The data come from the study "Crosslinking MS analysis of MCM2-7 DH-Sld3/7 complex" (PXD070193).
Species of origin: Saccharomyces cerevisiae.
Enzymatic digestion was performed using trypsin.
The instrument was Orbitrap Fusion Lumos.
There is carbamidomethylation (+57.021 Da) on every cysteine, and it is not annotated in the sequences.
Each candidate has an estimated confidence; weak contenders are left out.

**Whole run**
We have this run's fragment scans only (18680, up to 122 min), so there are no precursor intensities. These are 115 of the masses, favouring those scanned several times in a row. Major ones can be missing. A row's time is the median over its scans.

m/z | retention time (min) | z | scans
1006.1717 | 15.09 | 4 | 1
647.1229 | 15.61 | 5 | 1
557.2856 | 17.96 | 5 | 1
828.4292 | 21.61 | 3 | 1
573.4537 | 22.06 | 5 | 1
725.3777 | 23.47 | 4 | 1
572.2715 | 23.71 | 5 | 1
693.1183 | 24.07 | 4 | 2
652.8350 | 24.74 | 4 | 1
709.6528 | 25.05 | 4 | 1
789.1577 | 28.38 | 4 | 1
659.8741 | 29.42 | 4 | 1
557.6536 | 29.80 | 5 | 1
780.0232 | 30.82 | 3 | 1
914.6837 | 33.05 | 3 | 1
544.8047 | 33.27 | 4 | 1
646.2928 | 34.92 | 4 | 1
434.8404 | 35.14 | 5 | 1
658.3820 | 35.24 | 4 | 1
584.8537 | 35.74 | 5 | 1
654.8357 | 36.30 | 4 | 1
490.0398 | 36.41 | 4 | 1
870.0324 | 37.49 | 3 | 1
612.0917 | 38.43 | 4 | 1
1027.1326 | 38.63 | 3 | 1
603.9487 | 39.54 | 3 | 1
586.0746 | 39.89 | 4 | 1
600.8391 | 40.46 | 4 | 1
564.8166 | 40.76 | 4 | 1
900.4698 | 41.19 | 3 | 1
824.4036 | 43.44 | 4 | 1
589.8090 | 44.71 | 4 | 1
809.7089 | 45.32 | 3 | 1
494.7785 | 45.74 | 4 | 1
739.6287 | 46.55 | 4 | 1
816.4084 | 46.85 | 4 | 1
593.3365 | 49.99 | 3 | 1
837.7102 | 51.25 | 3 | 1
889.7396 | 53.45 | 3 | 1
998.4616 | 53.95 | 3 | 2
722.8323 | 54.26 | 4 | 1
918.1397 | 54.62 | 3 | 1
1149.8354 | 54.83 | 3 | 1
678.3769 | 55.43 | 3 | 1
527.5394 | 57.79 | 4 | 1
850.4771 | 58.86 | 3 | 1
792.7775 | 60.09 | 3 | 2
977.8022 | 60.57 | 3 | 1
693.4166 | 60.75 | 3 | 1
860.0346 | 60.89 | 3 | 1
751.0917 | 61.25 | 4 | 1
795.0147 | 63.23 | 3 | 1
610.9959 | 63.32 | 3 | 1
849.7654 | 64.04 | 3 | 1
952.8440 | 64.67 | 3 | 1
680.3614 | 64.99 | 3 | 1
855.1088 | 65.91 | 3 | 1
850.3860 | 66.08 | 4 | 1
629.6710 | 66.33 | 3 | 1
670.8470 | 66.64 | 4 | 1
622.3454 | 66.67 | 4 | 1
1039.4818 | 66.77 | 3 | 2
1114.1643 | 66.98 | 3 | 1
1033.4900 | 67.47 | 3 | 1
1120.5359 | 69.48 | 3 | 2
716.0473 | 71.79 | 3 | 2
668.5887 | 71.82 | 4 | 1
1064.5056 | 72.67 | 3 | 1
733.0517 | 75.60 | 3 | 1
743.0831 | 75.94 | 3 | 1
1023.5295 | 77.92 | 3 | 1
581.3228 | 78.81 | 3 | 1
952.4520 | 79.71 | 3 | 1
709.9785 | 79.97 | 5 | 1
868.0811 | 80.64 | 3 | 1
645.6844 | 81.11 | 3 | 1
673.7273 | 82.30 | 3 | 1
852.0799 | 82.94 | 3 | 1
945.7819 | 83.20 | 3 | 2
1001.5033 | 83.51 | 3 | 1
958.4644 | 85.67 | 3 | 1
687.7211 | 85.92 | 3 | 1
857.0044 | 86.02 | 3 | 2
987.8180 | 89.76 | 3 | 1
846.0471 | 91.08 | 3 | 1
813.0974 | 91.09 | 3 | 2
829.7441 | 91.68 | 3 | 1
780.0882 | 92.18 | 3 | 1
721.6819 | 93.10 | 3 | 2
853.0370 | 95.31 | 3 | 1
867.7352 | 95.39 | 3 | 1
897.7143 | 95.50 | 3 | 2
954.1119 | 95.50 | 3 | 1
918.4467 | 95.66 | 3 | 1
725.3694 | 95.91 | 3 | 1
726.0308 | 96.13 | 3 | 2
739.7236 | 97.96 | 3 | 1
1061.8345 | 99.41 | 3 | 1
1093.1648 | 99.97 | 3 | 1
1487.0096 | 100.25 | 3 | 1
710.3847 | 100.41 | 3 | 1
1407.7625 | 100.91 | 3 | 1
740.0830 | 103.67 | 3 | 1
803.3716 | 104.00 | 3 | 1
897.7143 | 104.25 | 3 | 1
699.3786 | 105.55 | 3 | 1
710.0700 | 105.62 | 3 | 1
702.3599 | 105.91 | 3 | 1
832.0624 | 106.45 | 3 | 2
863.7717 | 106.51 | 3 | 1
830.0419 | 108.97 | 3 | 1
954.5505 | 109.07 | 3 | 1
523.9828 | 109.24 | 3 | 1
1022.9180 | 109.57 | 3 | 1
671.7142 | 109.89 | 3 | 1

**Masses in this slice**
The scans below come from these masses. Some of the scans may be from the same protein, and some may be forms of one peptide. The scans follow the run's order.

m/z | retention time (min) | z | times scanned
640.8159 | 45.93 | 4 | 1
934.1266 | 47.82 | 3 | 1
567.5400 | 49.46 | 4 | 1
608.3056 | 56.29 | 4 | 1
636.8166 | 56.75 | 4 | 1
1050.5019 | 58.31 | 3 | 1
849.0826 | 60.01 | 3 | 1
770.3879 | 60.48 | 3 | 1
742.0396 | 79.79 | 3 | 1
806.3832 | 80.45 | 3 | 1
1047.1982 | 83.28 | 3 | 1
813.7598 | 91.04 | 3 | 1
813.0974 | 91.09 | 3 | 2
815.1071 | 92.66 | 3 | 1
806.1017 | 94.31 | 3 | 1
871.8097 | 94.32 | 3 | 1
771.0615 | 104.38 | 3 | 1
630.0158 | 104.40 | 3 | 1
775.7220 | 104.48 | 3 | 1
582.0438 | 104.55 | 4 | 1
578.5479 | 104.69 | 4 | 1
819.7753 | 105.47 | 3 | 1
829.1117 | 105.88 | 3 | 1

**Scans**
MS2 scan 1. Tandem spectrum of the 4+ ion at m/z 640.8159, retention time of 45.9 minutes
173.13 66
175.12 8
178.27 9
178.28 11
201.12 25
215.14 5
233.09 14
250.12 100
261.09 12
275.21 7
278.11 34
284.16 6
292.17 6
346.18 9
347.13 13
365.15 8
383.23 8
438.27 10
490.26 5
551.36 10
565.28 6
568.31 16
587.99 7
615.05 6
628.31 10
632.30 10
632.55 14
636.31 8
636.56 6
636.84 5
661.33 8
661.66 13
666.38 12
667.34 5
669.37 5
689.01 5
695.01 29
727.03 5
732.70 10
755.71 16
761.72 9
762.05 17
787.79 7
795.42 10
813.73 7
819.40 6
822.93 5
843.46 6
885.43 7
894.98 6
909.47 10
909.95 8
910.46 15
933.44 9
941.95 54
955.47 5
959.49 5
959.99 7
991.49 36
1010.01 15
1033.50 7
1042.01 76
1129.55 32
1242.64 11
Peptide candidates:
  NYSLTVNM(+15.99)EHLIGYNEDIYKK: very strong
Fragment assignments: 275.21 (y2) | 438.27 (y3) | 551.36 (y4) | 666.38 (y5) | 795.42 (y6) | 909.47 (y7) | 1129.55 (y9) | 565.28 (y9^2) | 1242.64 (y10) | 941.95 (y15^2) | 628.31 (y15^3) | 991.49 (y16^2) | 661.33 (y16^3) | 1042.01 (y17^2) | 695.01 (y17^3) | 732.70 (y18^3) | 761.72 (y19^3) | 278.11 (b2) | 365.15 (b3) | 909.95 (y15-64^2) | 933.44 (y15-17^2) | 959.49 (y16-64^2) | 1010.01 (y17-64^2) | 1033.50 (y17-17^2) | 261.09 (b2-17) | 347.13 (b3-18) | 250.12 (a2) | 636.31 (precursor-18^4) | 636.56 (precursor-17^4) | 173.13 (internal SL-28) | 201.12 (internal SL) | 215.14 (internal LT) | 292.17 (internal YK) | 661.66 (y16^3 M+1) | 762.05 (y19^3 M+1) | 910.46 (y15-64^2 M+1) | 959.99 (y16-64^2 M+1)

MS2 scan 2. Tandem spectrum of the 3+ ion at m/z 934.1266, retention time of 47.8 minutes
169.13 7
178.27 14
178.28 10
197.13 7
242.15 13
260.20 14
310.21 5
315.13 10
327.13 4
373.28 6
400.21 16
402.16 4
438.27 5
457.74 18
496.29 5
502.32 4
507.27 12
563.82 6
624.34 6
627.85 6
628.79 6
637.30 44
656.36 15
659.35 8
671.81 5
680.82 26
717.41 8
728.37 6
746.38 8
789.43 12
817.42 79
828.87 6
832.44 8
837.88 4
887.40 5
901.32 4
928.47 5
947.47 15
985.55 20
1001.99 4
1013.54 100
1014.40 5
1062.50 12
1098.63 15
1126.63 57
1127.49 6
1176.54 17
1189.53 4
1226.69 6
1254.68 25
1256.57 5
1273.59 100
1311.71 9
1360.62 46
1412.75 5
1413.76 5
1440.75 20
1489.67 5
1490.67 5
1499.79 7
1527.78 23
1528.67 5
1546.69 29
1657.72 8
Peptide candidates:
  RPEIYSAPVLQGESPNDDDNTEIIK: very strong
Fragment assignments: 260.20 (y2) | 373.28 (y3) | 502.32 (y4) | 717.41 (y6) | 832.44 (y7) | 947.47 (y8) | 1062.50 (y9) | 1176.54 (y10) | 1273.59 (y11) | 637.30 (y11^2) | 1360.62 (y12) | 680.82 (y12^2) | 1489.67 (y13) | 1546.69 (y14) | 837.88 (y15^2) | 496.29 (b4) | 659.35 (b5) | 746.38 (b6) | 817.42 (b7) | 457.74 (b8^2) | 1013.54 (b9) | 507.27 (b9^2) | 1126.63 (b10) | 563.82 (b10^2) | 1254.68 (b11) | 627.85 (b11^2) | 1311.71 (b12) | 656.36 (b12^2) | 1440.75 (b13) | 1527.78 (b14) | 1256.57 (y11-17) | 628.79 (y11-17^2) | 671.81 (y12-18^2) | 1528.67 (y14-18) | 1657.72 (y15-17) | 828.87 (y15-18^2) | 728.37 (b6-18) | 400.21 (b7-18^2) | 789.43 (a7) | 985.55 (a9) | 1098.63 (a10) | 1226.69 (a11) | 1412.75 (a13) | 1499.79 (a14) | 169.13 (internal PV-28) | 197.13 (internal PV) | 242.15 (internal LQ) | 310.21 (internal PVL) | 315.13 (internal QGE) | 327.13 (internal PND) | 402.16 (internal QGES) | 438.27 (internal PVLQ) | 624.34 (internal PVLQGE) | 1413.76 (a13 M+1) | 1490.67 (y13 M+1)

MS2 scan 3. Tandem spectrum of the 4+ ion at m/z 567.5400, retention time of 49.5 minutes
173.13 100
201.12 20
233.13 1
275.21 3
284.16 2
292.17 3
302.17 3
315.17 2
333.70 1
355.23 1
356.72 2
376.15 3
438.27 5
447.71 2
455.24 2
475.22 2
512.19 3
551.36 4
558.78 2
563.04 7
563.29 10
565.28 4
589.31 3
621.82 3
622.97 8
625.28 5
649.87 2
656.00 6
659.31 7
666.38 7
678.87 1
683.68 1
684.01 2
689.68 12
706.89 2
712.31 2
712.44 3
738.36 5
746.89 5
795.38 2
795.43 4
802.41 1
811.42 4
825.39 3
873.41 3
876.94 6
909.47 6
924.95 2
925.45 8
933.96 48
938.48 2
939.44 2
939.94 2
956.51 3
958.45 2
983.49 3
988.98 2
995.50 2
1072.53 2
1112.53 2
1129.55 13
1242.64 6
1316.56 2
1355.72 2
Compared with scan 1, the neutral mass is about 293.10 Da lighter. Recurring here: that scan's y3, y4, y5, y6, y7, y9, y9^2 and y10.
Peptide candidates:
  SLTVNMEHLIGYNEDIYKK: very strong
Fragment assignments: 275.21 (y2) | 438.27 (y3) | 551.36 (y4) | 666.38 (y5) | 333.70 (y5^2) | 795.43 (y6) | 909.47 (y7) | 455.24 (y7^2) | 1072.53 (y8) | 1129.55 (y9) | 565.28 (y9^2) | 1242.64 (y10) | 621.82 (y10^2) | 1355.72 (y11) | 746.89 (y12^2) | 811.42 (y13^2) | 876.94 (y14^2) | 933.96 (y15^2) | 622.97 (y15^3) | 983.49 (y16^2) | 656.00 (y16^3) | 689.68 (y17^3) | 201.12 (b2) | 302.17 (b3) | 1112.53 (y9-17) | 802.41 (y13-18^2) | 924.95 (y15-18^2) | 925.45 (y15-17^2) | 284.16 (b3-18) | 447.71 (b8-18^2) | 589.31 (b11-18^2) | 173.13 (a2) | 563.04 (precursor-18^4) | 563.29 (precursor-17^4) | 292.17 (internal YK) | 315.17 (internal TVN) | 512.19 (internal NMEH)

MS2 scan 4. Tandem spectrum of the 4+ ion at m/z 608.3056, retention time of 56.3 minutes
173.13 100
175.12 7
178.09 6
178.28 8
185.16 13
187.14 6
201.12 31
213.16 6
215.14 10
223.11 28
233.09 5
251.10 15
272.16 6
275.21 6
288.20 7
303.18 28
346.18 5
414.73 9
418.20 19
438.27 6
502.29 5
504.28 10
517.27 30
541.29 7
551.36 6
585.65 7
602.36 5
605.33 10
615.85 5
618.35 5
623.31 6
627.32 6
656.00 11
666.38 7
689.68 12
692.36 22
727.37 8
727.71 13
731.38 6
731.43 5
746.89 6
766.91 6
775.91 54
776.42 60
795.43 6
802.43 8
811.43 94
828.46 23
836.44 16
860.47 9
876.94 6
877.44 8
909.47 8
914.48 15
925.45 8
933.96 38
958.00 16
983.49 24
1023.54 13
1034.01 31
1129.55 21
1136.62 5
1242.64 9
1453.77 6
Compared with scan 3, this peptide measures about 163.06 Da heavier. Shared peaks include that scan's y9, y10, y12^2, y14^2, y15^2, y16^2, y16^3 and y17^3.
Peptide candidates:
  YSLTVNMEHLIGYNEDIYKK: very strong
Fragment assignments: 275.21 (y2) | 438.27 (y3) | 551.36 (y4) | 666.38 (y5) | 795.43 (y6) | 909.47 (y7) | 1129.55 (y9) | 1242.64 (y10) | 746.89 (y12^2) | 876.94 (y14^2) | 933.96 (y15^2) | 983.49 (y16^2) | 656.00 (y16^3) | 1034.01 (y17^2) | 689.68 (y17^3) | 727.37 (y18^3) | 251.10 (b2) | 925.45 (y15-17^2) | 233.09 (b2-18) | 346.18 (b3-18) | 223.11 (a2) | 727.71 (y18^3 M+1) | 877.44 (y14^2 M+1)

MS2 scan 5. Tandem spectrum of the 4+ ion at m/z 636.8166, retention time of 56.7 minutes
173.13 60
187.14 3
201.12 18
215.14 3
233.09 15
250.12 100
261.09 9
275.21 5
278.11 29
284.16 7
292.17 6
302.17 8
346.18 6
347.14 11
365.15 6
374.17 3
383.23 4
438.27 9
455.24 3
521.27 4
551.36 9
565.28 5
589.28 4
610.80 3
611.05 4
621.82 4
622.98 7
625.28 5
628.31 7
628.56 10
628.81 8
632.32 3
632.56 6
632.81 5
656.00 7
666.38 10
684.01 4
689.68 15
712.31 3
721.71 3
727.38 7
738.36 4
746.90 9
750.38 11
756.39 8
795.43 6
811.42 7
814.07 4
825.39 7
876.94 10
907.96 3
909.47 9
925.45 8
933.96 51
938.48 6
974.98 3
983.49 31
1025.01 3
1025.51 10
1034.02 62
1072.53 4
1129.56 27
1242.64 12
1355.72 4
Compared with scan 1, the neutral mass is about 16.00 Da lighter. Shared peaks include that scan's y3, y4, y5, y6, y7, y9, y9^2 and y10. Shifted by that mass, divided by the ion's charge: scan 1's y15^2 to 933.96, y15^3 to 622.98, y16^2 to 983.49, y16^3 to 656.00, y17^2 to 1034.02.
Peptide candidates:
  NYSLTVNMEHLIGYNEDIYKK: very strong
Fragment assignments: 275.21 (y2) | 438.27 (y3) | 551.36 (y4) | 666.38 (y5) | 795.43 (y6) | 909.47 (y7) | 455.24 (y7^2) | 1072.53 (y8) | 1129.56 (y9) | 565.28 (y9^2) | 1242.64 (y10) | 621.82 (y10^2) | 1355.72 (y11) | 746.90 (y12^2) | 811.42 (y13^2) | 876.94 (y14^2) | 933.96 (y15^2) | 622.98 (y15^3) | 983.49 (y16^2) | 656.00 (y16^3) | 1034.02 (y17^2) | 689.68 (y17^3) | 727.38 (y18^3) | 756.39 (y19^3) | 278.11 (b2) | 365.15 (b3) | 925.45 (y15-17^2) | 974.98 (y16-17^2) | 1025.01 (y17-18^2) | 1025.51 (y17-17^2) | 261.09 (b2-17) | 347.14 (b3-18) | 250.12 (a2) | 632.32 (precursor-18^4) | 632.56 (precursor-17^4) | 173.13 (internal SL-28) | 187.14 (internal LT-28) | 201.12 (internal SL) | 215.14 (internal LT) | 284.16 (internal SLT-18) | 292.17 (internal YK) | 302.17 (internal SLT) | 632.81 (precursor-17^4 M+1)

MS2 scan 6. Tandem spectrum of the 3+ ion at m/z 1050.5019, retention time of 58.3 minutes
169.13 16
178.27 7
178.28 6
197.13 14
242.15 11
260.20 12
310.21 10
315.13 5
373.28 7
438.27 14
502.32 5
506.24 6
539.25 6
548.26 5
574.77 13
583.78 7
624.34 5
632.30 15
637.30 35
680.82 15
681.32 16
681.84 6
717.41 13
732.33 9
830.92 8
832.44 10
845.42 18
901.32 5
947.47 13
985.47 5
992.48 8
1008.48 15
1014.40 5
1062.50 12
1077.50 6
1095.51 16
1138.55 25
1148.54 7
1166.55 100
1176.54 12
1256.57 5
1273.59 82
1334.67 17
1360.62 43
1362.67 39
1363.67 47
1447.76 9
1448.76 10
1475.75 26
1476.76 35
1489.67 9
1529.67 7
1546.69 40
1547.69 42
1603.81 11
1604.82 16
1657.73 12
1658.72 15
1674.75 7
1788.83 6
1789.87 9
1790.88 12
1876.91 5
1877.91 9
Against scan 2, the neutral mass is about 349.13 Da heavier. Recurring here: that scan's y9, y10, y11, y11^2, y12, y12^2, y13 and y14. Moved by the same mass, divided by the ion's charge: that scan's b4 to 845.42 (b7 here), b5 to 1008.48 (b8 here), b6 to 1095.51 (b9 here), b7 to 1166.55 (b10 here), b8^2 to 632.30 (b11^2 here).
Peptide candidates:
  SFDRPEIYSAPVLQGESPNDDDNTEIIK: very strong
Fragment assignments: 260.20 (y2) | 373.28 (y3) | 502.32 (y4) | 717.41 (y6) | 832.44 (y7) | 947.47 (y8) | 1062.50 (y9) | 1176.54 (y10) | 1273.59 (y11) | 637.30 (y11^2) | 1360.62 (y12) | 680.82 (y12^2) | 1489.67 (y13) | 1546.69 (y14) | 1674.75 (y15) | 992.48 (y18^2) | 506.24 (b4) | 732.33 (b6) | 845.42 (b7) | 1008.48 (b8) | 1095.51 (b9) | 548.26 (b9^2) | 1166.55 (b10) | 583.78 (b10^2) | 632.30 (b11^2) | 1362.67 (b12) | 681.84 (b12^2) | 1475.75 (b13) | 1603.81 (b14) | 830.92 (b15^2) | 1789.87 (b16) | 1876.91 (b17) | 1256.57 (y11-17) | 1529.67 (y14-17) | 1657.73 (y15-17) | 1077.50 (b9-18) | 539.25 (b9-18^2) | 1148.54 (b10-18) | 574.77 (b10-18^2) | 1138.55 (a10) | 1334.67 (a12) | 1447.76 (a13) | 169.13 (internal PV-28) | 197.13 (internal PV) | 242.15 (internal LQ) | 310.21 (internal PVL) | 315.13 (internal QGE) | 438.27 (internal PVLQ) | 624.34 (internal PVLQGE) | 681.32 (y12^2 M+1) | 1363.67 (b12 M+1) | 1448.76 (a13 M+1) | 1476.76 (b13 M+1) | 1547.69 (y14 M+1) | 1604.82 (b14 M+1) | 1658.72 (y15-17 M+1) | 1790.88 (b16 M+1) | 1877.91 (b17 M+1)

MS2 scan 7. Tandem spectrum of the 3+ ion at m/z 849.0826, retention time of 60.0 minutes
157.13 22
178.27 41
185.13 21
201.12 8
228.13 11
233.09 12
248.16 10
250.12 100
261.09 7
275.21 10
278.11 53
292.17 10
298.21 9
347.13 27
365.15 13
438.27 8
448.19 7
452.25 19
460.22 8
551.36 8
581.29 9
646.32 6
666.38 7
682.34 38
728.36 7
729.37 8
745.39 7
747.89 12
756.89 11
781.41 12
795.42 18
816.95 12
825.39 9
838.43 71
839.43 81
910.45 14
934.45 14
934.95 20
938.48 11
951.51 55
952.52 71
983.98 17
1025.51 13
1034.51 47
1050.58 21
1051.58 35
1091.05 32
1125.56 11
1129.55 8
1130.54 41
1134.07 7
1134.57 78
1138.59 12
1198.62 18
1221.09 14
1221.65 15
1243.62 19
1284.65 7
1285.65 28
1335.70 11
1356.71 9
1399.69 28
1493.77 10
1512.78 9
Against scan 5, this peptide measures about 0.99 Da heavier. Recurring here: that scan's b2, b3, y2, y3, y4, y5 and y6. Shifted by that mass, divided by the ion's charge: scan 5's y7 to 910.45, y9 to 1130.54, y10 to 1243.62, y11 to 1356.71, y15^2 to 934.45.
Peptide candidates:
  NYSLTVNMEHLIGYN(+0.98)EDIYKK: very strong
Fragment assignments: 275.21 (y2) | 438.27 (y3) | 551.36 (y4) | 666.38 (y5) | 795.42 (y6) | 910.45 (y7) | 1130.54 (y9) | 1243.62 (y10) | 1356.71 (y11) | 1493.77 (y12) | 934.45 (y15^2) | 983.98 (y16^2) | 1034.51 (y17^2) | 1091.05 (y18^2) | 1134.57 (y19^2) | 278.11 (b2) | 365.15 (b3) | 1025.51 (y17-18^2) | 1125.56 (y19-18^2) | 261.09 (b2-17) | 347.13 (b3-18) | 460.22 (b4-18) | 250.12 (a2) | 201.12 (internal SL) | 292.17 (internal YK) | 934.95 (y15^2 M+1)

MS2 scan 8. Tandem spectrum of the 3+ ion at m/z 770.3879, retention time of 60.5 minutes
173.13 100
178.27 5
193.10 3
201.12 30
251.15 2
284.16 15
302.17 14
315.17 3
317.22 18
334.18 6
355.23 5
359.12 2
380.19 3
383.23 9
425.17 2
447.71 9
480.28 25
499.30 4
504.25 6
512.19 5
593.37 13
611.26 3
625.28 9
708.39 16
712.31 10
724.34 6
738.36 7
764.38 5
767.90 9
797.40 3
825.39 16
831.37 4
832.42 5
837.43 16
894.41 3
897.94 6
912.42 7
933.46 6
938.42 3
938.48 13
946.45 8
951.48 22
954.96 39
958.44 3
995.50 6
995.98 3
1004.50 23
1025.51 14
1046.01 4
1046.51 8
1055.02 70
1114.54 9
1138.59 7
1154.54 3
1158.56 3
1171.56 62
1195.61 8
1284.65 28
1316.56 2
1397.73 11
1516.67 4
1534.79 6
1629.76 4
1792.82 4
Relative to scan 3, this peptide measures about 42.01 Da heavier. Recurring here: that scan's b2 and b3. Moved by the same mass: that scan's y2 to 317.22, y3 to 480.28, y4 to 593.37, y5 to 708.39, y6 to 837.43.
Peptide candidates:
  SLTVNMEHLIGYNEDIYK(+42.01)K: very strong
Fragment assignments: 317.22 (y2) | 480.28 (y3) | 593.37 (y4) | 708.39 (y5) | 837.43 (y6) | 951.48 (y7) | 1114.54 (y8) | 1171.56 (y9) | 1284.65 (y10) | 1397.73 (y11) | 1534.79 (y12) | 767.90 (y12^2) | 832.42 (y13^2) | 897.94 (y14^2) | 954.96 (y15^2) | 1004.50 (y16^2) | 1055.02 (y17^2) | 201.12 (b2) | 302.17 (b3) | 912.42 (b8) | 1025.51 (b9) | 1138.59 (b10) | 1195.61 (b11) | 933.46 (y7-18) | 1154.54 (y9-17) | 946.45 (y15-17^2) | 995.50 (y16-18^2) | 995.98 (y16-17^2) | 1046.01 (y17-18^2) | 1046.51 (y17-17^2) | 284.16 (b3-18) | 383.23 (b4-18) | 894.41 (b8-18) | 447.71 (b8-18^2) | 504.25 (b9-18^2) | 173.13 (a2) | 764.38 (precursor-18^3) | 251.15 (internal HL) | 315.17 (internal TVN) | 334.18 (internal YK(+42.01)) | 359.12 (internal NED) | 380.19 (internal EHL) | 512.19 (internal NMEH)

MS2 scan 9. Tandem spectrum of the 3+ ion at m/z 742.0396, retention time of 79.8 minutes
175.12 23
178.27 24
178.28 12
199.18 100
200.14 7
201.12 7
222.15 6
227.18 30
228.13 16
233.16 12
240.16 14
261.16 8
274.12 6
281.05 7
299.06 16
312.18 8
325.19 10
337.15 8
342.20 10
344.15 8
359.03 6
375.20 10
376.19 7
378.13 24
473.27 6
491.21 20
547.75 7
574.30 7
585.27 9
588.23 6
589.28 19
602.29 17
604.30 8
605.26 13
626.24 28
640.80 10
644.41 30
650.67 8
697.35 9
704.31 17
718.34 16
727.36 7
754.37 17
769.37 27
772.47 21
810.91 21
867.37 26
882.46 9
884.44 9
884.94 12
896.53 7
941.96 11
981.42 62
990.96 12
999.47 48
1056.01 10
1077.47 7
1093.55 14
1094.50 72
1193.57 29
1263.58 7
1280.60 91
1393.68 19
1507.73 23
Peptide candidates:
  LIDDFLNISVLNYDNYHR: very strong
Fragment assignments: 175.12 (y1) | 312.18 (y2) | 589.28 (y4) | 704.31 (y5) | 867.37 (y6) | 981.42 (y7) | 491.21 (y7^2) | 1094.50 (y8) | 547.75 (y8^2) | 1193.57 (y9) | 1280.60 (y10) | 640.80 (y10^2) | 1393.68 (y11) | 697.35 (y11^2) | 1507.73 (y12) | 754.37 (y12^2) | 810.91 (y13^2) | 884.44 (y14^2) | 941.96 (y15^2) | 999.47 (y16^2) | 1056.01 (y17^2) | 227.18 (b2) | 342.20 (b3) | 604.30 (b5) | 344.15 (y5-17^2) | 1077.47 (y8-17) | 1263.58 (y10-17) | 990.96 (y16-17^2) | 199.18 (a2) | 200.14 (internal LN-28) | 201.12 (internal IS) | 228.13 (internal LN) | 233.16 (internal FL-28) | 261.16 (internal FL) | 375.20 (internal FLN) | 376.19 (internal DFL) | 378.13 (internal DDF) | 884.94 (y14^2 M+1)

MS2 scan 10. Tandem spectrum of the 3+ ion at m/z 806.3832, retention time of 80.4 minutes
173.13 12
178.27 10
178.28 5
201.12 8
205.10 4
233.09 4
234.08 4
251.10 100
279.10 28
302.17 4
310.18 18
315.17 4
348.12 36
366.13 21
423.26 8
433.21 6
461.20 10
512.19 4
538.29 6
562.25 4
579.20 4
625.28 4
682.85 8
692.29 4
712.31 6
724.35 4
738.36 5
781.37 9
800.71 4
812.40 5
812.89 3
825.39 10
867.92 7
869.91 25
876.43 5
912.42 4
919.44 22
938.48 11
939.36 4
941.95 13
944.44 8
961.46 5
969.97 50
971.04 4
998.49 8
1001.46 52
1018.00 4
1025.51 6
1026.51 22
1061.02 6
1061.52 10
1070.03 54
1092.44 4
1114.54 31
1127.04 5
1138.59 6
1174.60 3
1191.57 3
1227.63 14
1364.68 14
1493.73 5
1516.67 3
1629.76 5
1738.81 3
Against scan 7, the neutral mass is about 128.10 Da lighter. Shifted by that mass: that scan's y3 to 310.18 (y2 here), y4 to 423.26 (y3 here), y5 to 538.29 (y4 here).
Peptide candidates:
  N(+0.98)YSLTVNMEHLIGYNEDIYK: very strong
Fragment assignments: 310.18 (y2) | 423.26 (y3) | 538.29 (y4) | 781.37 (y6) | 944.44 (y7) | 1001.46 (y8) | 1114.54 (y9) | 1227.63 (y10) | 1364.68 (y11) | 682.85 (y11^2) | 1493.73 (y12) | 812.89 (y13^2) | 1738.81 (y14) | 869.91 (y14^2) | 919.44 (y15^2) | 969.97 (y16^2) | 1026.51 (y17^2) | 1070.03 (y18^2) | 279.10 (b2) | 366.13 (b3) | 738.36 (y12-18^2) | 961.46 (y16-17^2) | 1018.00 (y17-17^2) | 1061.02 (y18-18^2) | 1061.52 (y18-17^2) | 348.12 (b3-18) | 461.20 (b4-18) | 562.25 (b5-18) | 251.10 (a2) | 800.71 (precursor-17^3) | 173.13 (internal SL-28) | 201.12 (internal SL) | 302.17 (internal SLT) | 315.17 (internal TVN) | 512.19 (internal NMEH)

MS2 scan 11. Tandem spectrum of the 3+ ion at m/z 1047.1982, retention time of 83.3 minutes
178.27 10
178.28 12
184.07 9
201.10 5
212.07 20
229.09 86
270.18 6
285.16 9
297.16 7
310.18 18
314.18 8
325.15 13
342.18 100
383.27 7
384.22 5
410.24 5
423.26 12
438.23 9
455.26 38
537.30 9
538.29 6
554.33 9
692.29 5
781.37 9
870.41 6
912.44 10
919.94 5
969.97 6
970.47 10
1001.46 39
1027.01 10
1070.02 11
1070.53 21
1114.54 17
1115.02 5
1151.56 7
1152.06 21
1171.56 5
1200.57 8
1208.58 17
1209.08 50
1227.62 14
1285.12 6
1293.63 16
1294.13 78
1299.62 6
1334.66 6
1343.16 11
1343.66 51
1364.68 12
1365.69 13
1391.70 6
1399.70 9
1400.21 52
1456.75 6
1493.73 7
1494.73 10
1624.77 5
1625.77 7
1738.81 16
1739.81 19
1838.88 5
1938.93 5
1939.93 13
Relative to scan 10, the neutral mass is about 722.44 Da heavier. Shared peaks include that scan's y8, y9, y10, y11, y12, y14, y16^2 and y18^2.
Peptide candidates:
  NNILVK(+42.01)NYSLTVNMEHLIGYNEDIYK: strong
Fragment assignments: 310.18 (y2) | 423.26 (y3) | 538.29 (y4) | 781.37 (y6) | 1001.46 (y8) | 1114.54 (y9) | 1227.62 (y10) | 1364.68 (y11) | 1493.73 (y12) | 1624.77 (y13) | 1738.81 (y14) | 1938.93 (y16) | 969.97 (y16^2) | 1070.02 (y18^2) | 1151.56 (y19^2) | 1208.58 (y20^2) | 1293.63 (y21^2) | 1343.16 (y22^2) | 1399.70 (y23^2) | 229.09 (b2) | 342.18 (b3) | 455.26 (b4) | 554.33 (b5) | 1285.12 (y21-17^2) | 1334.66 (y22-17^2) | 212.07 (b2-17) | 325.15 (b3-17) | 438.23 (b4-17) | 537.30 (b5-17) | 201.10 (a2) | 314.18 (a3) | 270.18 (internal VK(+42.01)) | 285.16 (internal K(+42.01)N) | 383.27 (internal LVK(+42.01)) | 384.22 (internal VK(+42.01)N) | 970.47 (y16^2 M+1) | 1070.53 (y18^2 M+1) | 1365.69 (y11 M+1) | 1494.73 (y12 M+1) | 1625.77 (y13 M+1) | 1739.81 (y14 M+1)

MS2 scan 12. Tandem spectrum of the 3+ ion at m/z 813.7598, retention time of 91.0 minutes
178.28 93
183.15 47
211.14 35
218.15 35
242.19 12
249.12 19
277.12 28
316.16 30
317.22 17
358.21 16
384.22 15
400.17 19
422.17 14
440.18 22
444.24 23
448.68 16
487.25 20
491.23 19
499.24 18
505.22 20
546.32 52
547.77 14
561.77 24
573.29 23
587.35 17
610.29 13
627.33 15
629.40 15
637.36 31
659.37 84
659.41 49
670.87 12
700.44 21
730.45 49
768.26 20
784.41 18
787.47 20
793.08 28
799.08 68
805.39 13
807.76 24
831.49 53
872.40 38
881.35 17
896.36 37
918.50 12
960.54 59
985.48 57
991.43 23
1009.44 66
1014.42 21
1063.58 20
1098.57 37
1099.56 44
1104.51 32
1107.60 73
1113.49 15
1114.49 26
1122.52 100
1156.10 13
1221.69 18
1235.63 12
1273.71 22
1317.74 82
Peptide candidates:
  KLSDEPSDIIPLFETAITQVAK plus an aluminium ion in place of three protons (+23.958 Da), site not determined: strong
Fragment assignments: 218.15 (y2) | 317.22 (y3) | 546.32 (y5) | 659.41 (y6) | 730.45 (y7) | 831.49 (y8) | 960.54 (y9) | 1107.60 (y10) | 1317.74 (y12) | 659.37 (y12^2) | 242.19 (b2) | 444.24 (b4) | 573.29 (b5) | 896.36 (b8) | 448.68 (b8^2) | 1009.44 (b9) | 505.22 (b9^2) | 1122.52 (b10) | 561.77 (b10^2) | 610.29 (b11^2) | 991.43 (b9-18) | 1104.51 (b10-18) | 807.76 (precursor-18^3) | 183.15 (internal IP-28) | 211.14 (internal IP) | 249.12 (internal FE-28) | 277.12 (internal FE) | 358.21 (internal PLF) | 487.25 (internal PLFE)

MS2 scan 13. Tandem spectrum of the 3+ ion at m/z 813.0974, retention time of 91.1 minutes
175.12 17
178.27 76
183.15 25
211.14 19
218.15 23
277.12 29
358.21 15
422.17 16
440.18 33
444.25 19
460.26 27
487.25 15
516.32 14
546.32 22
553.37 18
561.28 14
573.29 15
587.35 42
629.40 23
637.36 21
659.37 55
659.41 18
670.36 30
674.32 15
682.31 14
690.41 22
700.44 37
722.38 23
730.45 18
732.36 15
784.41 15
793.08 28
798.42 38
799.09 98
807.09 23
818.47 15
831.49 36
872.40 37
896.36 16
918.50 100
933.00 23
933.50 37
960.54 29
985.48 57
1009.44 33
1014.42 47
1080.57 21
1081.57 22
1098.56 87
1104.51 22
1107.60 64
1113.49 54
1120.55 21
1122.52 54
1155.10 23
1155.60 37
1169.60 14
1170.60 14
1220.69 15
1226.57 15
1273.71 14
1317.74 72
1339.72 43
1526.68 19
Peptide candidates: unknown

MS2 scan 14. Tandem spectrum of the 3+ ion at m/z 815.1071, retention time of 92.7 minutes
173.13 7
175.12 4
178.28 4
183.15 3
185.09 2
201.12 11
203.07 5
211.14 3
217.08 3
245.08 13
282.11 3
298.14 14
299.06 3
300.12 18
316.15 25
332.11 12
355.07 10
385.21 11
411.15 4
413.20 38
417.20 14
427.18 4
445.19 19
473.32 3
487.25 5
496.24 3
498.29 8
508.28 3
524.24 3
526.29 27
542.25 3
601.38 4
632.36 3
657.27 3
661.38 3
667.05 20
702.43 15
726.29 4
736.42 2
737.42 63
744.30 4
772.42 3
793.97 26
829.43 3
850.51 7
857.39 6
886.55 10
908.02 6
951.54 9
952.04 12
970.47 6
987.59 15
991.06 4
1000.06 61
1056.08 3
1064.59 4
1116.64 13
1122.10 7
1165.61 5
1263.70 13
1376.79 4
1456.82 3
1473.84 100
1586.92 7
Peptide candidates:
  LSDEPSDIIPLFETAITQVAKR: very strong
Fragment assignments: 175.12 (y1) | 473.32 (y4) | 601.38 (y5) | 702.43 (y6) | 886.55 (y8) | 987.59 (y9) | 1116.64 (y10) | 1263.70 (y11) | 632.36 (y11^2) | 1376.79 (y12) | 1473.84 (y13) | 737.42 (y13^2) | 1586.92 (y14) | 793.97 (y14^2) | 850.51 (y15^2) | 908.02 (y16^2) | 951.54 (y17^2) | 1000.06 (y18^2) | 1064.59 (y19^2) | 1122.10 (y20^2) | 1165.61 (y21^2) | 201.12 (b2) | 316.15 (b3) | 445.19 (b4) | 542.25 (b5) | 744.30 (b7) | 857.39 (b8) | 970.47 (b9) | 1456.82 (y13-17) | 991.06 (y18-18^2) | 1056.08 (y19-17^2) | 298.14 (b3-18) | 427.18 (b4-18) | 524.24 (b5-18) | 726.29 (b7-18) | 173.13 (a2) | 417.20 (a4) | 183.15 (internal IP-28) | 185.09 (internal PS) | 203.07 (internal SD) | 211.14 (internal IP) | 217.08 (internal DE-28) | 245.08 (internal DE) | 282.11 (internal PSD-18) | 300.12 (internal PSD) | 332.11 (internal SDE) | 413.20 (internal PSDI) | 487.25 (internal PLFE) | 526.29 (internal PSDII) | 952.04 (y17^2 M+1)

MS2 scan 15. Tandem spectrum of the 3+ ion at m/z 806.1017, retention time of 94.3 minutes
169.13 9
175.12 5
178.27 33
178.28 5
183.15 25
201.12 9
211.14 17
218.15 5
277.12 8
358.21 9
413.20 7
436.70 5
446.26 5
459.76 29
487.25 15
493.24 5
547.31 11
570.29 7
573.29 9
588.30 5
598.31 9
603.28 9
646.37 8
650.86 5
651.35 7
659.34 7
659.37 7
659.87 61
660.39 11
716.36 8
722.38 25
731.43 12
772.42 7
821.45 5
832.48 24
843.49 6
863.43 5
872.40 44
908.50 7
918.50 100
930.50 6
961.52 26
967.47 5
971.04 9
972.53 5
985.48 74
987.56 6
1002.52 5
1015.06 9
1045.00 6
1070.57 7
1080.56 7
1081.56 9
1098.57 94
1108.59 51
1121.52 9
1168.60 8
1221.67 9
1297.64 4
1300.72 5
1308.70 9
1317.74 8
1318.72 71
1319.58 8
Peptide candidates:
  KLSDEPSDIIPLFETAITQ(+0.98)VAK: strong
Fragment assignments: 218.15 (y2) | 446.26 (y4) | 547.31 (y5) | 660.39 (y6) | 731.43 (y7) | 832.48 (y8) | 961.52 (y9) | 1108.59 (y10) | 1221.67 (y11) | 1318.72 (y12) | 659.87 (y12^2) | 573.29 (b5) | 872.40 (b8) | 436.70 (b8^2) | 985.48 (b9) | 493.24 (b9^2) | 1098.57 (b10) | 598.31 (b11^2) | 1308.70 (b12) | 201.12 (y2-17) | 1300.72 (y12-18) | 650.86 (y12-18^2) | 821.45 (y15-18^2) | 967.47 (b9-18) | 1080.56 (b10-18) | 1070.57 (a10) | 183.15 (internal IP-28) | 211.14 (internal IP) | 277.12 (internal FE) | 358.21 (internal PLF) | 413.20 (internal PSDI) | 487.25 (internal PLFE) | 588.30 (internal PLFET) | 659.34 (internal PLFETA) | 1081.56 (b10-18 M+1)

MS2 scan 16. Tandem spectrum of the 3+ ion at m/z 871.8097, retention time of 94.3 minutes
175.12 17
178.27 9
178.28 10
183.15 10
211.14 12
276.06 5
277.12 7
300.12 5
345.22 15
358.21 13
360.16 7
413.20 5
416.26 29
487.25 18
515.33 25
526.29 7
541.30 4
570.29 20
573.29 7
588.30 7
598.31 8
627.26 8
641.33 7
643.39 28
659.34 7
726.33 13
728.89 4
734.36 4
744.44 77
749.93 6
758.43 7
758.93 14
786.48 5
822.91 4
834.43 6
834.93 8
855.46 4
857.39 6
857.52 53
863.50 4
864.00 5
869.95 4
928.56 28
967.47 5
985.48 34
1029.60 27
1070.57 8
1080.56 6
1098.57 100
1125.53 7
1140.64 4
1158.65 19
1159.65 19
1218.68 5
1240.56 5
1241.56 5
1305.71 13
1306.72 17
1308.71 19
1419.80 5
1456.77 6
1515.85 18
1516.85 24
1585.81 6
Relative to scan 15, this peptide measures about 197.12 Da heavier. The peaks in common include that scan's b5, b9, b10, b11^2 and b12. Moved by the same mass: scan 15's y4 to 643.39 (y5 here), y5 to 744.44 (y6 here), y6 to 857.52 (y7 here), y7 to 928.56 (y8 here), y8 to 1029.60 (y9 here).
Peptide candidates:
  KLSDEPSDIIPLFETAITQVAK(+42.01)R: strong
Fragment assignments: 175.12 (y1) | 345.22 (y2) | 416.26 (y3) | 515.33 (y4) | 643.39 (y5) | 744.44 (y6) | 857.52 (y7) | 928.56 (y8) | 1029.60 (y9) | 1158.65 (y10) | 1305.71 (y11) | 1515.85 (y13) | 758.43 (y13^2) | 573.29 (b5) | 985.48 (b9) | 1098.57 (b10) | 598.31 (b11^2) | 1308.71 (b12) | 1140.64 (y10-18) | 967.47 (b9-18) | 1080.56 (b10-18) | 834.43 (b15-18^2) | 869.95 (b16-18^2) | 1070.57 (a10) | 183.15 (internal IP-28) | 211.14 (internal IP) | 277.12 (internal FE) | 300.12 (internal PSD) | 358.21 (internal PLF) | 413.20 (internal PSDI) | 487.25 (internal PLFE) | 526.29 (internal PSDII) | 588.30 (internal PLFET) | 659.34 (internal PLFETA) | 834.93 (b15-18^2 M+1) | 1159.65 (y10 M+1) | 1306.72 (y11 M+1) | 1516.85 (y13 M+1)

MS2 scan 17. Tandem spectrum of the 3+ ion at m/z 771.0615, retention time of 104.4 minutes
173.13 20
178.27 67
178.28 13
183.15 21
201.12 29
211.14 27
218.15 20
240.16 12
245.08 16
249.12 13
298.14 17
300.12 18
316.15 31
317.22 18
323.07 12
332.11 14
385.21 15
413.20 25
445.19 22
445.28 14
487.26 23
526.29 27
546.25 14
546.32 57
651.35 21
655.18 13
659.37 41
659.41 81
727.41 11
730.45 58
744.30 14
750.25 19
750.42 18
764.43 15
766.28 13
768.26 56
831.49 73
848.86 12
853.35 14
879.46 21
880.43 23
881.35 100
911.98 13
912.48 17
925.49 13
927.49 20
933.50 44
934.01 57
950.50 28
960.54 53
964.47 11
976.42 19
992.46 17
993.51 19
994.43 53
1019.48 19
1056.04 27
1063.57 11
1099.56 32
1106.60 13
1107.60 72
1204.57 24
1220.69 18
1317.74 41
Against scan 12, this peptide measures about 128.09 Da lighter. The peaks in common include that scan's y5, y6, y7, y8, y9, y10, y12 and y12^2. Moved by the same mass: that scan's b4 to 316.15 (b3 here), b5 to 445.19 (b4 here), b8 to 768.26 (b7 here), b9 to 881.35 (b8 here), b10 to 994.43 (b9 here).
Peptide candidates:
  LSDEPSDIIPLFETAITQVAK and an aluminium ion in place of three protons (+23.958 Da), position not fixed by the fragments: strong
Fragment assignments: 218.15 (y2) | 317.22 (y3) | 445.28 (y4) | 546.32 (y5) | 659.41 (y6) | 730.45 (y7) | 831.49 (y8) | 960.54 (y9) | 1107.60 (y10) | 1220.69 (y11) | 1317.74 (y12) | 659.37 (y12^2) | 201.12 (b2) | 316.15 (b3) | 445.19 (b4) | 768.26 (b7) | 881.35 (b8) | 994.43 (b9) | 1204.57 (b11) | 298.14 (b3-18) | 750.25 (b7-18) | 976.42 (b9-18) | 173.13 (a2) | 853.35 (a8) | 183.15 (internal IP-28) | 211.14 (internal IP) | 245.08 (internal DE) | 332.11 (internal SDE) | 487.26 (internal PLFE)

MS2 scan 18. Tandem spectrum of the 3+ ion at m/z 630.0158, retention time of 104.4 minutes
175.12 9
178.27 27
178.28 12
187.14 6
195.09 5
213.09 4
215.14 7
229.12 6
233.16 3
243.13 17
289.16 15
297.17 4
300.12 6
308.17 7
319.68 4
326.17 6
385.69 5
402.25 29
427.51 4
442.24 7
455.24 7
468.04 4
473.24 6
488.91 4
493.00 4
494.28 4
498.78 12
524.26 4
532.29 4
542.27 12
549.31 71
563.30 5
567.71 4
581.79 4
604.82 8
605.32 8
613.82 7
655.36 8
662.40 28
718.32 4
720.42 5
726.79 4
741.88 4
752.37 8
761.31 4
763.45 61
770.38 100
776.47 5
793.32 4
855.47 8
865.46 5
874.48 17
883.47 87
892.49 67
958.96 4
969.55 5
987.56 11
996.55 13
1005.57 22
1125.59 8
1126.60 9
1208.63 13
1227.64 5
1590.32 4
Peptide candidates:
  HGLFSLDILETLFLNR: very strong
Fragment assignments: 175.12 (y1) | 289.16 (y2) | 402.25 (y3) | 549.31 (y4) | 662.40 (y5) | 763.45 (y6) | 892.49 (y7) | 1005.57 (y8) | 195.09 (b2) | 308.17 (b3) | 455.24 (b4) | 542.27 (b5) | 655.36 (b6) | 770.38 (b7) | 385.69 (b7^2) | 883.47 (b8) | 442.24 (b8^2) | 996.55 (b9) | 498.78 (b9^2) | 1125.59 (b10) | 563.30 (b10^2) | 613.82 (b11^2) | 532.29 (y4-17) | 874.48 (y7-18) | 987.56 (y8-18) | 494.28 (y8-18^2) | 524.26 (b5-18) | 752.37 (b7-18) | 865.46 (b8-18) | 1208.63 (b11-18) | 604.82 (b11-18^2) | 855.47 (a8) | 187.14 (internal TL-28) | 215.14 (internal TL) | 229.12 (internal LD) | 243.13 (internal LE) | 605.32 (b11-18^2 M+1) | 1126.60 (b10 M+1)

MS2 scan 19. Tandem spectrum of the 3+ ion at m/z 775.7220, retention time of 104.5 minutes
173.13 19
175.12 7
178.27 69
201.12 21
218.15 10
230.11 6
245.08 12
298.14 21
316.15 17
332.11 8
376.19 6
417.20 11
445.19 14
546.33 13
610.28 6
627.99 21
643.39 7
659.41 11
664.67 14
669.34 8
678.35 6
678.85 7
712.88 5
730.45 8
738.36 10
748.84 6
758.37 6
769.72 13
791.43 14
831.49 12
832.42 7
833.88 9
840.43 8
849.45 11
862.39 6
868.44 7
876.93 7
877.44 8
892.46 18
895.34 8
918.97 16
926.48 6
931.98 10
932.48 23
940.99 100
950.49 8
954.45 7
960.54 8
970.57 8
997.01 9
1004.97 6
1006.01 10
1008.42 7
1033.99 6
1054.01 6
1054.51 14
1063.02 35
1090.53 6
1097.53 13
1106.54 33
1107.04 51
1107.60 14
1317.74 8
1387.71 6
Relative to scan 17, this peptide measures about 13.98 Da heavier. Recurring here: scan 17's y2, y5, y6, y7, y8, y9, y10 and y12. Moved by the same mass: that scan's b8 to 895.34, b9 to 1008.42.
Peptide candidates:
  LSDEPSDIIPLFETAITQVAK + a calcium ion in place of two protons (+37.947 Da) (site open): strong
Fragment assignments: 218.15 (y2) | 546.33 (y5) | 659.41 (y6) | 730.45 (y7) | 831.49 (y8) | 960.54 (y9) | 1107.60 (y10) | 1317.74 (y12) | 892.46 (y16^2) | 940.99 (y17^2) | 1063.02 (y19^2) | 1106.54 (y20^2) | 201.12 (b2) | 316.15 (b3) | 445.19 (b4) | 895.34 (b8) | 1008.42 (b9) | 840.43 (y15-17^2) | 931.98 (y17-18^2) | 1054.01 (y19-18^2) | 1054.51 (y19-17^2) | 1097.53 (y20-18^2) | 298.14 (b3-18) | 173.13 (a2) | 417.20 (a4) | 769.72 (precursor-18^3) | 230.11 (internal TQ) | 245.08 (internal DE) | 332.11 (internal SDE) | 1107.04 (y20^2 M+1)

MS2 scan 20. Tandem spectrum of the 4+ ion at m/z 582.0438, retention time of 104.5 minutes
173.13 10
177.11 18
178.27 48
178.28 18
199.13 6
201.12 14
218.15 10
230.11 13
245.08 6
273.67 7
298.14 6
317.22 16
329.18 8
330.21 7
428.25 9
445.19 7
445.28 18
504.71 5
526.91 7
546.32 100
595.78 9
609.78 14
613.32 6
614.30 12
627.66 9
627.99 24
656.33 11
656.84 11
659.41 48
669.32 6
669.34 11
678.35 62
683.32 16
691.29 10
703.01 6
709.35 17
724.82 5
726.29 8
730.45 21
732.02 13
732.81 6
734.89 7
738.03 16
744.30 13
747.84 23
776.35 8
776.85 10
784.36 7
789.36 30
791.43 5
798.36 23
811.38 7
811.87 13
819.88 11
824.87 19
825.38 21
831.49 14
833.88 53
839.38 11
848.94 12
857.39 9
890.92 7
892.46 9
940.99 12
The same neutral mass as scan 19, in a different charge state and at about the same time. A modification may sit on another residue here, which would move the fragments between the two sites. Recurring here: scan 19's b4, y2, y5, y6, y7, y8, y16^2 and y17^2.
Peptide candidates:
  LSDEPSDIIPLFETAITQVAK + a calcium ion in place of two protons (+37.947 Da) (site open): strong
Fragment assignments: 218.15 (y2) | 317.22 (y3) | 445.28 (y4) | 546.32 (y5) | 273.67 (y5^2) | 659.41 (y6) | 330.21 (y6^2) | 730.45 (y7) | 831.49 (y8) | 678.35 (y12^2) | 734.89 (y13^2) | 791.43 (y14^2) | 848.94 (y15^2) | 892.46 (y16^2) | 940.99 (y17^2) | 201.12 (b2) | 445.19 (b4) | 744.30 (b7) | 857.39 (b8) | 428.25 (y4-17) | 669.34 (y12-18^2) | 298.14 (b3-18) | 726.29 (b7-18) | 839.38 (b8-18) | 173.13 (a2) | 230.11 (internal TQ) | 245.08 (internal DE) | 329.18 (internal TQV)

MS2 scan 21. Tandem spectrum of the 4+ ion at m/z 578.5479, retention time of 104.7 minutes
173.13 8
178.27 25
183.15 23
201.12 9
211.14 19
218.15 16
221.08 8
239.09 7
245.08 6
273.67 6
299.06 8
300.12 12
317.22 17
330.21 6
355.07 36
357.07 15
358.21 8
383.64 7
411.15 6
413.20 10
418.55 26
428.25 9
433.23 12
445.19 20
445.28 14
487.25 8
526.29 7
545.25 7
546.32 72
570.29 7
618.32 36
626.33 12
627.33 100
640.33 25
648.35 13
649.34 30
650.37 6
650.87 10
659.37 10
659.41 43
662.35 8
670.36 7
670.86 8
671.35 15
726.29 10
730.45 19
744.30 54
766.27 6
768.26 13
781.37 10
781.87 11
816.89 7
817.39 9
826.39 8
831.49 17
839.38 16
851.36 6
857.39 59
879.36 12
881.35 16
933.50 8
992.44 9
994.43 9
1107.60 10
The same neutral mass as scan 17, in a different charge state and at about the same time. Recurring here: that scan's y3, y4, y5, y6, y7, y8, y10 and y12^2.
Peptide candidates:
  LSDEPSDIIPLFETAITQVAK plus an aluminium ion in place of three protons (+23.958 Da), site not determined: strong
Fragment assignments: 218.15 (y2) | 317.22 (y3) | 445.28 (y4) | 546.32 (y5) | 273.67 (y5^2) | 659.41 (y6) | 330.21 (y6^2) | 730.45 (y7) | 831.49 (y8) | 1107.60 (y10) | 659.37 (y12^2) | 201.12 (b2) | 445.19 (b4) | 768.26 (b7) | 881.35 (b8) | 994.43 (b9) | 428.25 (y4-17) | 650.37 (y12-18^2) | 173.13 (a2) | 358.21 (internal PLF) | 487.25 (internal PLFE)

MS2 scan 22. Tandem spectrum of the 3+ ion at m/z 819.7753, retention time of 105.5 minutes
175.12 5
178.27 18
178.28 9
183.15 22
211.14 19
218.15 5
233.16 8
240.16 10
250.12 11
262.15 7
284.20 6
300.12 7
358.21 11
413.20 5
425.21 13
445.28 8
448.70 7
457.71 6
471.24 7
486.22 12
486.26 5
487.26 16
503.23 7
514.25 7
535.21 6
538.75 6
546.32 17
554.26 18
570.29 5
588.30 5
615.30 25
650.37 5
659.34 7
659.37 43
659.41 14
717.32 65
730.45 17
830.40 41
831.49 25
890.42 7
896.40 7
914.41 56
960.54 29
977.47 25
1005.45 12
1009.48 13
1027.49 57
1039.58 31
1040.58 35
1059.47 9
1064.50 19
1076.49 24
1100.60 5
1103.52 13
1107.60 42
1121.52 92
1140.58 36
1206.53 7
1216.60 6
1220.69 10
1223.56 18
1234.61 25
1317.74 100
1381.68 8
Peptide candidates:
  (+42.01)-KLSDEPSDIIPLFETAITQVAK: weak
  K(+42.01)LSDEPSDIIPLFETAITQVAK: weak
Localization is not certain.
Fragment assignments under the best match: 218.15 (y2) | 445.28 (y4) | 546.32 (y5) | 659.41 (y6) | 730.45 (y7) | 831.49 (y8) | 960.54 (y9) | 1107.60 (y10) | 1220.69 (y11) | 1317.74 (y12) | 659.37 (y12^2) | 284.20 (b2) | 486.26 (b4) | 615.30 (b5) | 914.41 (b8) | 457.71 (b8^2) | 1027.49 (b9) | 514.25 (b9^2) | 1140.58 (b10) | 650.37 (y12-18^2) | 896.40 (b8-18) | 448.70 (b8-18^2) | 1009.48 (b9-18) | 183.15 (internal IP-28) | 211.14 (internal IP) | 300.12 (internal PSD) | 358.21 (internal PLF) | 413.20 (internal PSDI) | 487.26 (internal PLFE) | 588.30 (internal PLFET) | 659.34 (internal PLFETA)

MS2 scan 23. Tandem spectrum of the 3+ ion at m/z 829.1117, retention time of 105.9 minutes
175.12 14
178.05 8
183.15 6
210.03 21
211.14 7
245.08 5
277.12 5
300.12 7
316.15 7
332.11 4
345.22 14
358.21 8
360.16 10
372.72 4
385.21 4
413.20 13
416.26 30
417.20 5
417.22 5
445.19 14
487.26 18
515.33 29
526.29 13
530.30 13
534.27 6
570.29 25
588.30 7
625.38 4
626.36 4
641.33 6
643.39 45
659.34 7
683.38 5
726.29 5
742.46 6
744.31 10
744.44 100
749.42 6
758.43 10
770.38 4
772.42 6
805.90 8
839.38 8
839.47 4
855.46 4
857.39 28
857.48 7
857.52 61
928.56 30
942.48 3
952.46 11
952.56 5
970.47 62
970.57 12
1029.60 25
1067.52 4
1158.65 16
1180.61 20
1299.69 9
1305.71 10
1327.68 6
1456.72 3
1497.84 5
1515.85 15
Compared with scan 14, this peptide measures about 42.01 Da heavier. Recurring here: that scan's b3, b4, b7, b8, b9 and y1. Shifted by that mass: that scan's y4 to 515.33, y5 to 643.39, y6 to 744.44, y8 to 928.56, y9 to 1029.60.
Peptide candidates:
  LSDEPSDIIPLFETAITQVAK(+42.01)R: strong
Fragment assignments: 175.12 (y1) | 345.22 (y2) | 416.26 (y3) | 515.33 (y4) | 643.39 (y5) | 744.44 (y6) | 372.72 (y6^2) | 857.52 (y7) | 928.56 (y8) | 1029.60 (y9) | 1158.65 (y10) | 1305.71 (y11) | 1515.85 (y13) | 758.43 (y13^2) | 316.15 (b3) | 445.19 (b4) | 744.31 (b7) | 857.39 (b8) | 970.47 (b9) | 1067.52 (b10) | 1180.61 (b11) | 1327.68 (b12) | 1456.72 (b13) | 626.36 (y5-17) | 1497.84 (y13-18) | 749.42 (y13-18^2) | 726.29 (b7-18) | 839.38 (b8-18) | 952.46 (b9-18) | 417.20 (a4) | 942.48 (a9) | 1299.69 (a12) | 183.15 (internal IP-28) | 211.14 (internal IP) | 245.08 (internal DE) | 277.12 (internal FE) | 300.12 (internal PSD) | 332.11 (internal SDE) | 358.21 (internal PLF) | 413.20 (internal PSDI) | 487.26 (internal PLFE) | 526.29 (internal PSDII) | 588.30 (internal PLFET) | 659.34 (internal PLFETA)

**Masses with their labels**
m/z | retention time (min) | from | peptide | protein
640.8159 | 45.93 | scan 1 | NYSLTVNM(+15.99)EHLIGYNEDIYKK | MCM5
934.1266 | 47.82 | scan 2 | RPEIYSAPVLQGESPNDDDNTEIIK | MCM5
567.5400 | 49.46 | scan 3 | SLTVNMEHLIGYNEDIYKK | MCM5
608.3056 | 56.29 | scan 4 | YSLTVNMEHLIGYNEDIYKK | MCM5
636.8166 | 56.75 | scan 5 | NYSLTVNMEHLIGYNEDIYKK | MCM5
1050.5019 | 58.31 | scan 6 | SFDRPEIYSAPVLQGESPNDDDNTEIIK | MCM5
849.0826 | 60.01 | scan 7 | NYSLTVNMEHLIGYN(+0.98)EDIYKK | MCM5
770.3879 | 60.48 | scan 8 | SLTVNMEHLIGYNEDIYK(+42.01)K | MCM5
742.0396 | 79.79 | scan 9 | LIDDFLNISVLNYDNYHR | MEC1
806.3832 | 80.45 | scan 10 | N(+0.98)YSLTVNMEHLIGYNEDIYK | MCM5
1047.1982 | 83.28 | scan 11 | NNILVK(+42.01)NYSLTVNMEHLIGYNEDIYK | MCM5
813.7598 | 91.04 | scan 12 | KLSDEPSDIIPLFETAITQVAK with an aluminium ion in place of three protons (+23.958 Da) (unlocalised) | MCM5
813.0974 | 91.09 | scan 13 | unlabelled | -
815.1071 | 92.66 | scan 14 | LSDEPSDIIPLFETAITQVAKR | MCM5
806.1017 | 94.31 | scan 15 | KLSDEPSDIIPLFETAITQ(+0.98)VAK | MCM5
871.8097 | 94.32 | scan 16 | KLSDEPSDIIPLFETAITQVAK(+42.01)R | MCM5
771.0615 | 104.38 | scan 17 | LSDEPSDIIPLFETAITQVAK plus an aluminium ion in place of three protons (+23.958 Da), site not determined | MCM5
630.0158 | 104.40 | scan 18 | HGLFSLDILETLFLNR | MEC1
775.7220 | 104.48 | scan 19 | LSDEPSDIIPLFETAITQVAK + a calcium ion in place of two protons (+37.947 Da) (site open) | MCM5
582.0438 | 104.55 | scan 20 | LSDEPSDIIPLFETAITQVAK with a calcium ion in place of two protons (+37.947 Da) (unlocalised) | MCM5
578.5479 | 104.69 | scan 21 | LSDEPSDIIPLFETAITQVAK plus an aluminium ion in place of three protons (+23.958 Da), site not determined | MCM5
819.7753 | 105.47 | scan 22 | (+42.01)-KLSDEPSDIIPLFETAITQVAK (site uncertain) | MCM5
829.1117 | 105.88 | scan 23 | LSDEPSDIIPLFETAITQVAK(+42.01)R | MCM5

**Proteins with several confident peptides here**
- Scans 1, 2, 3, 4, 5, 6, 7, 8, 10, 11, 12, 14, 15, 16, 17, 19, 20, 21, 22 and 23: 11 peptides of Minichromosome maintenance protein 5 (MCM5, P29496). These scans cover residues 2-29 and 52-100 of its 775 residues.
- Scans 9 and 18: 2 peptides of Serine/threonine-protein kinase MEC1 (MEC1, P38111). These scans cover residues 102-119 and 779-794 of its 2368 residues.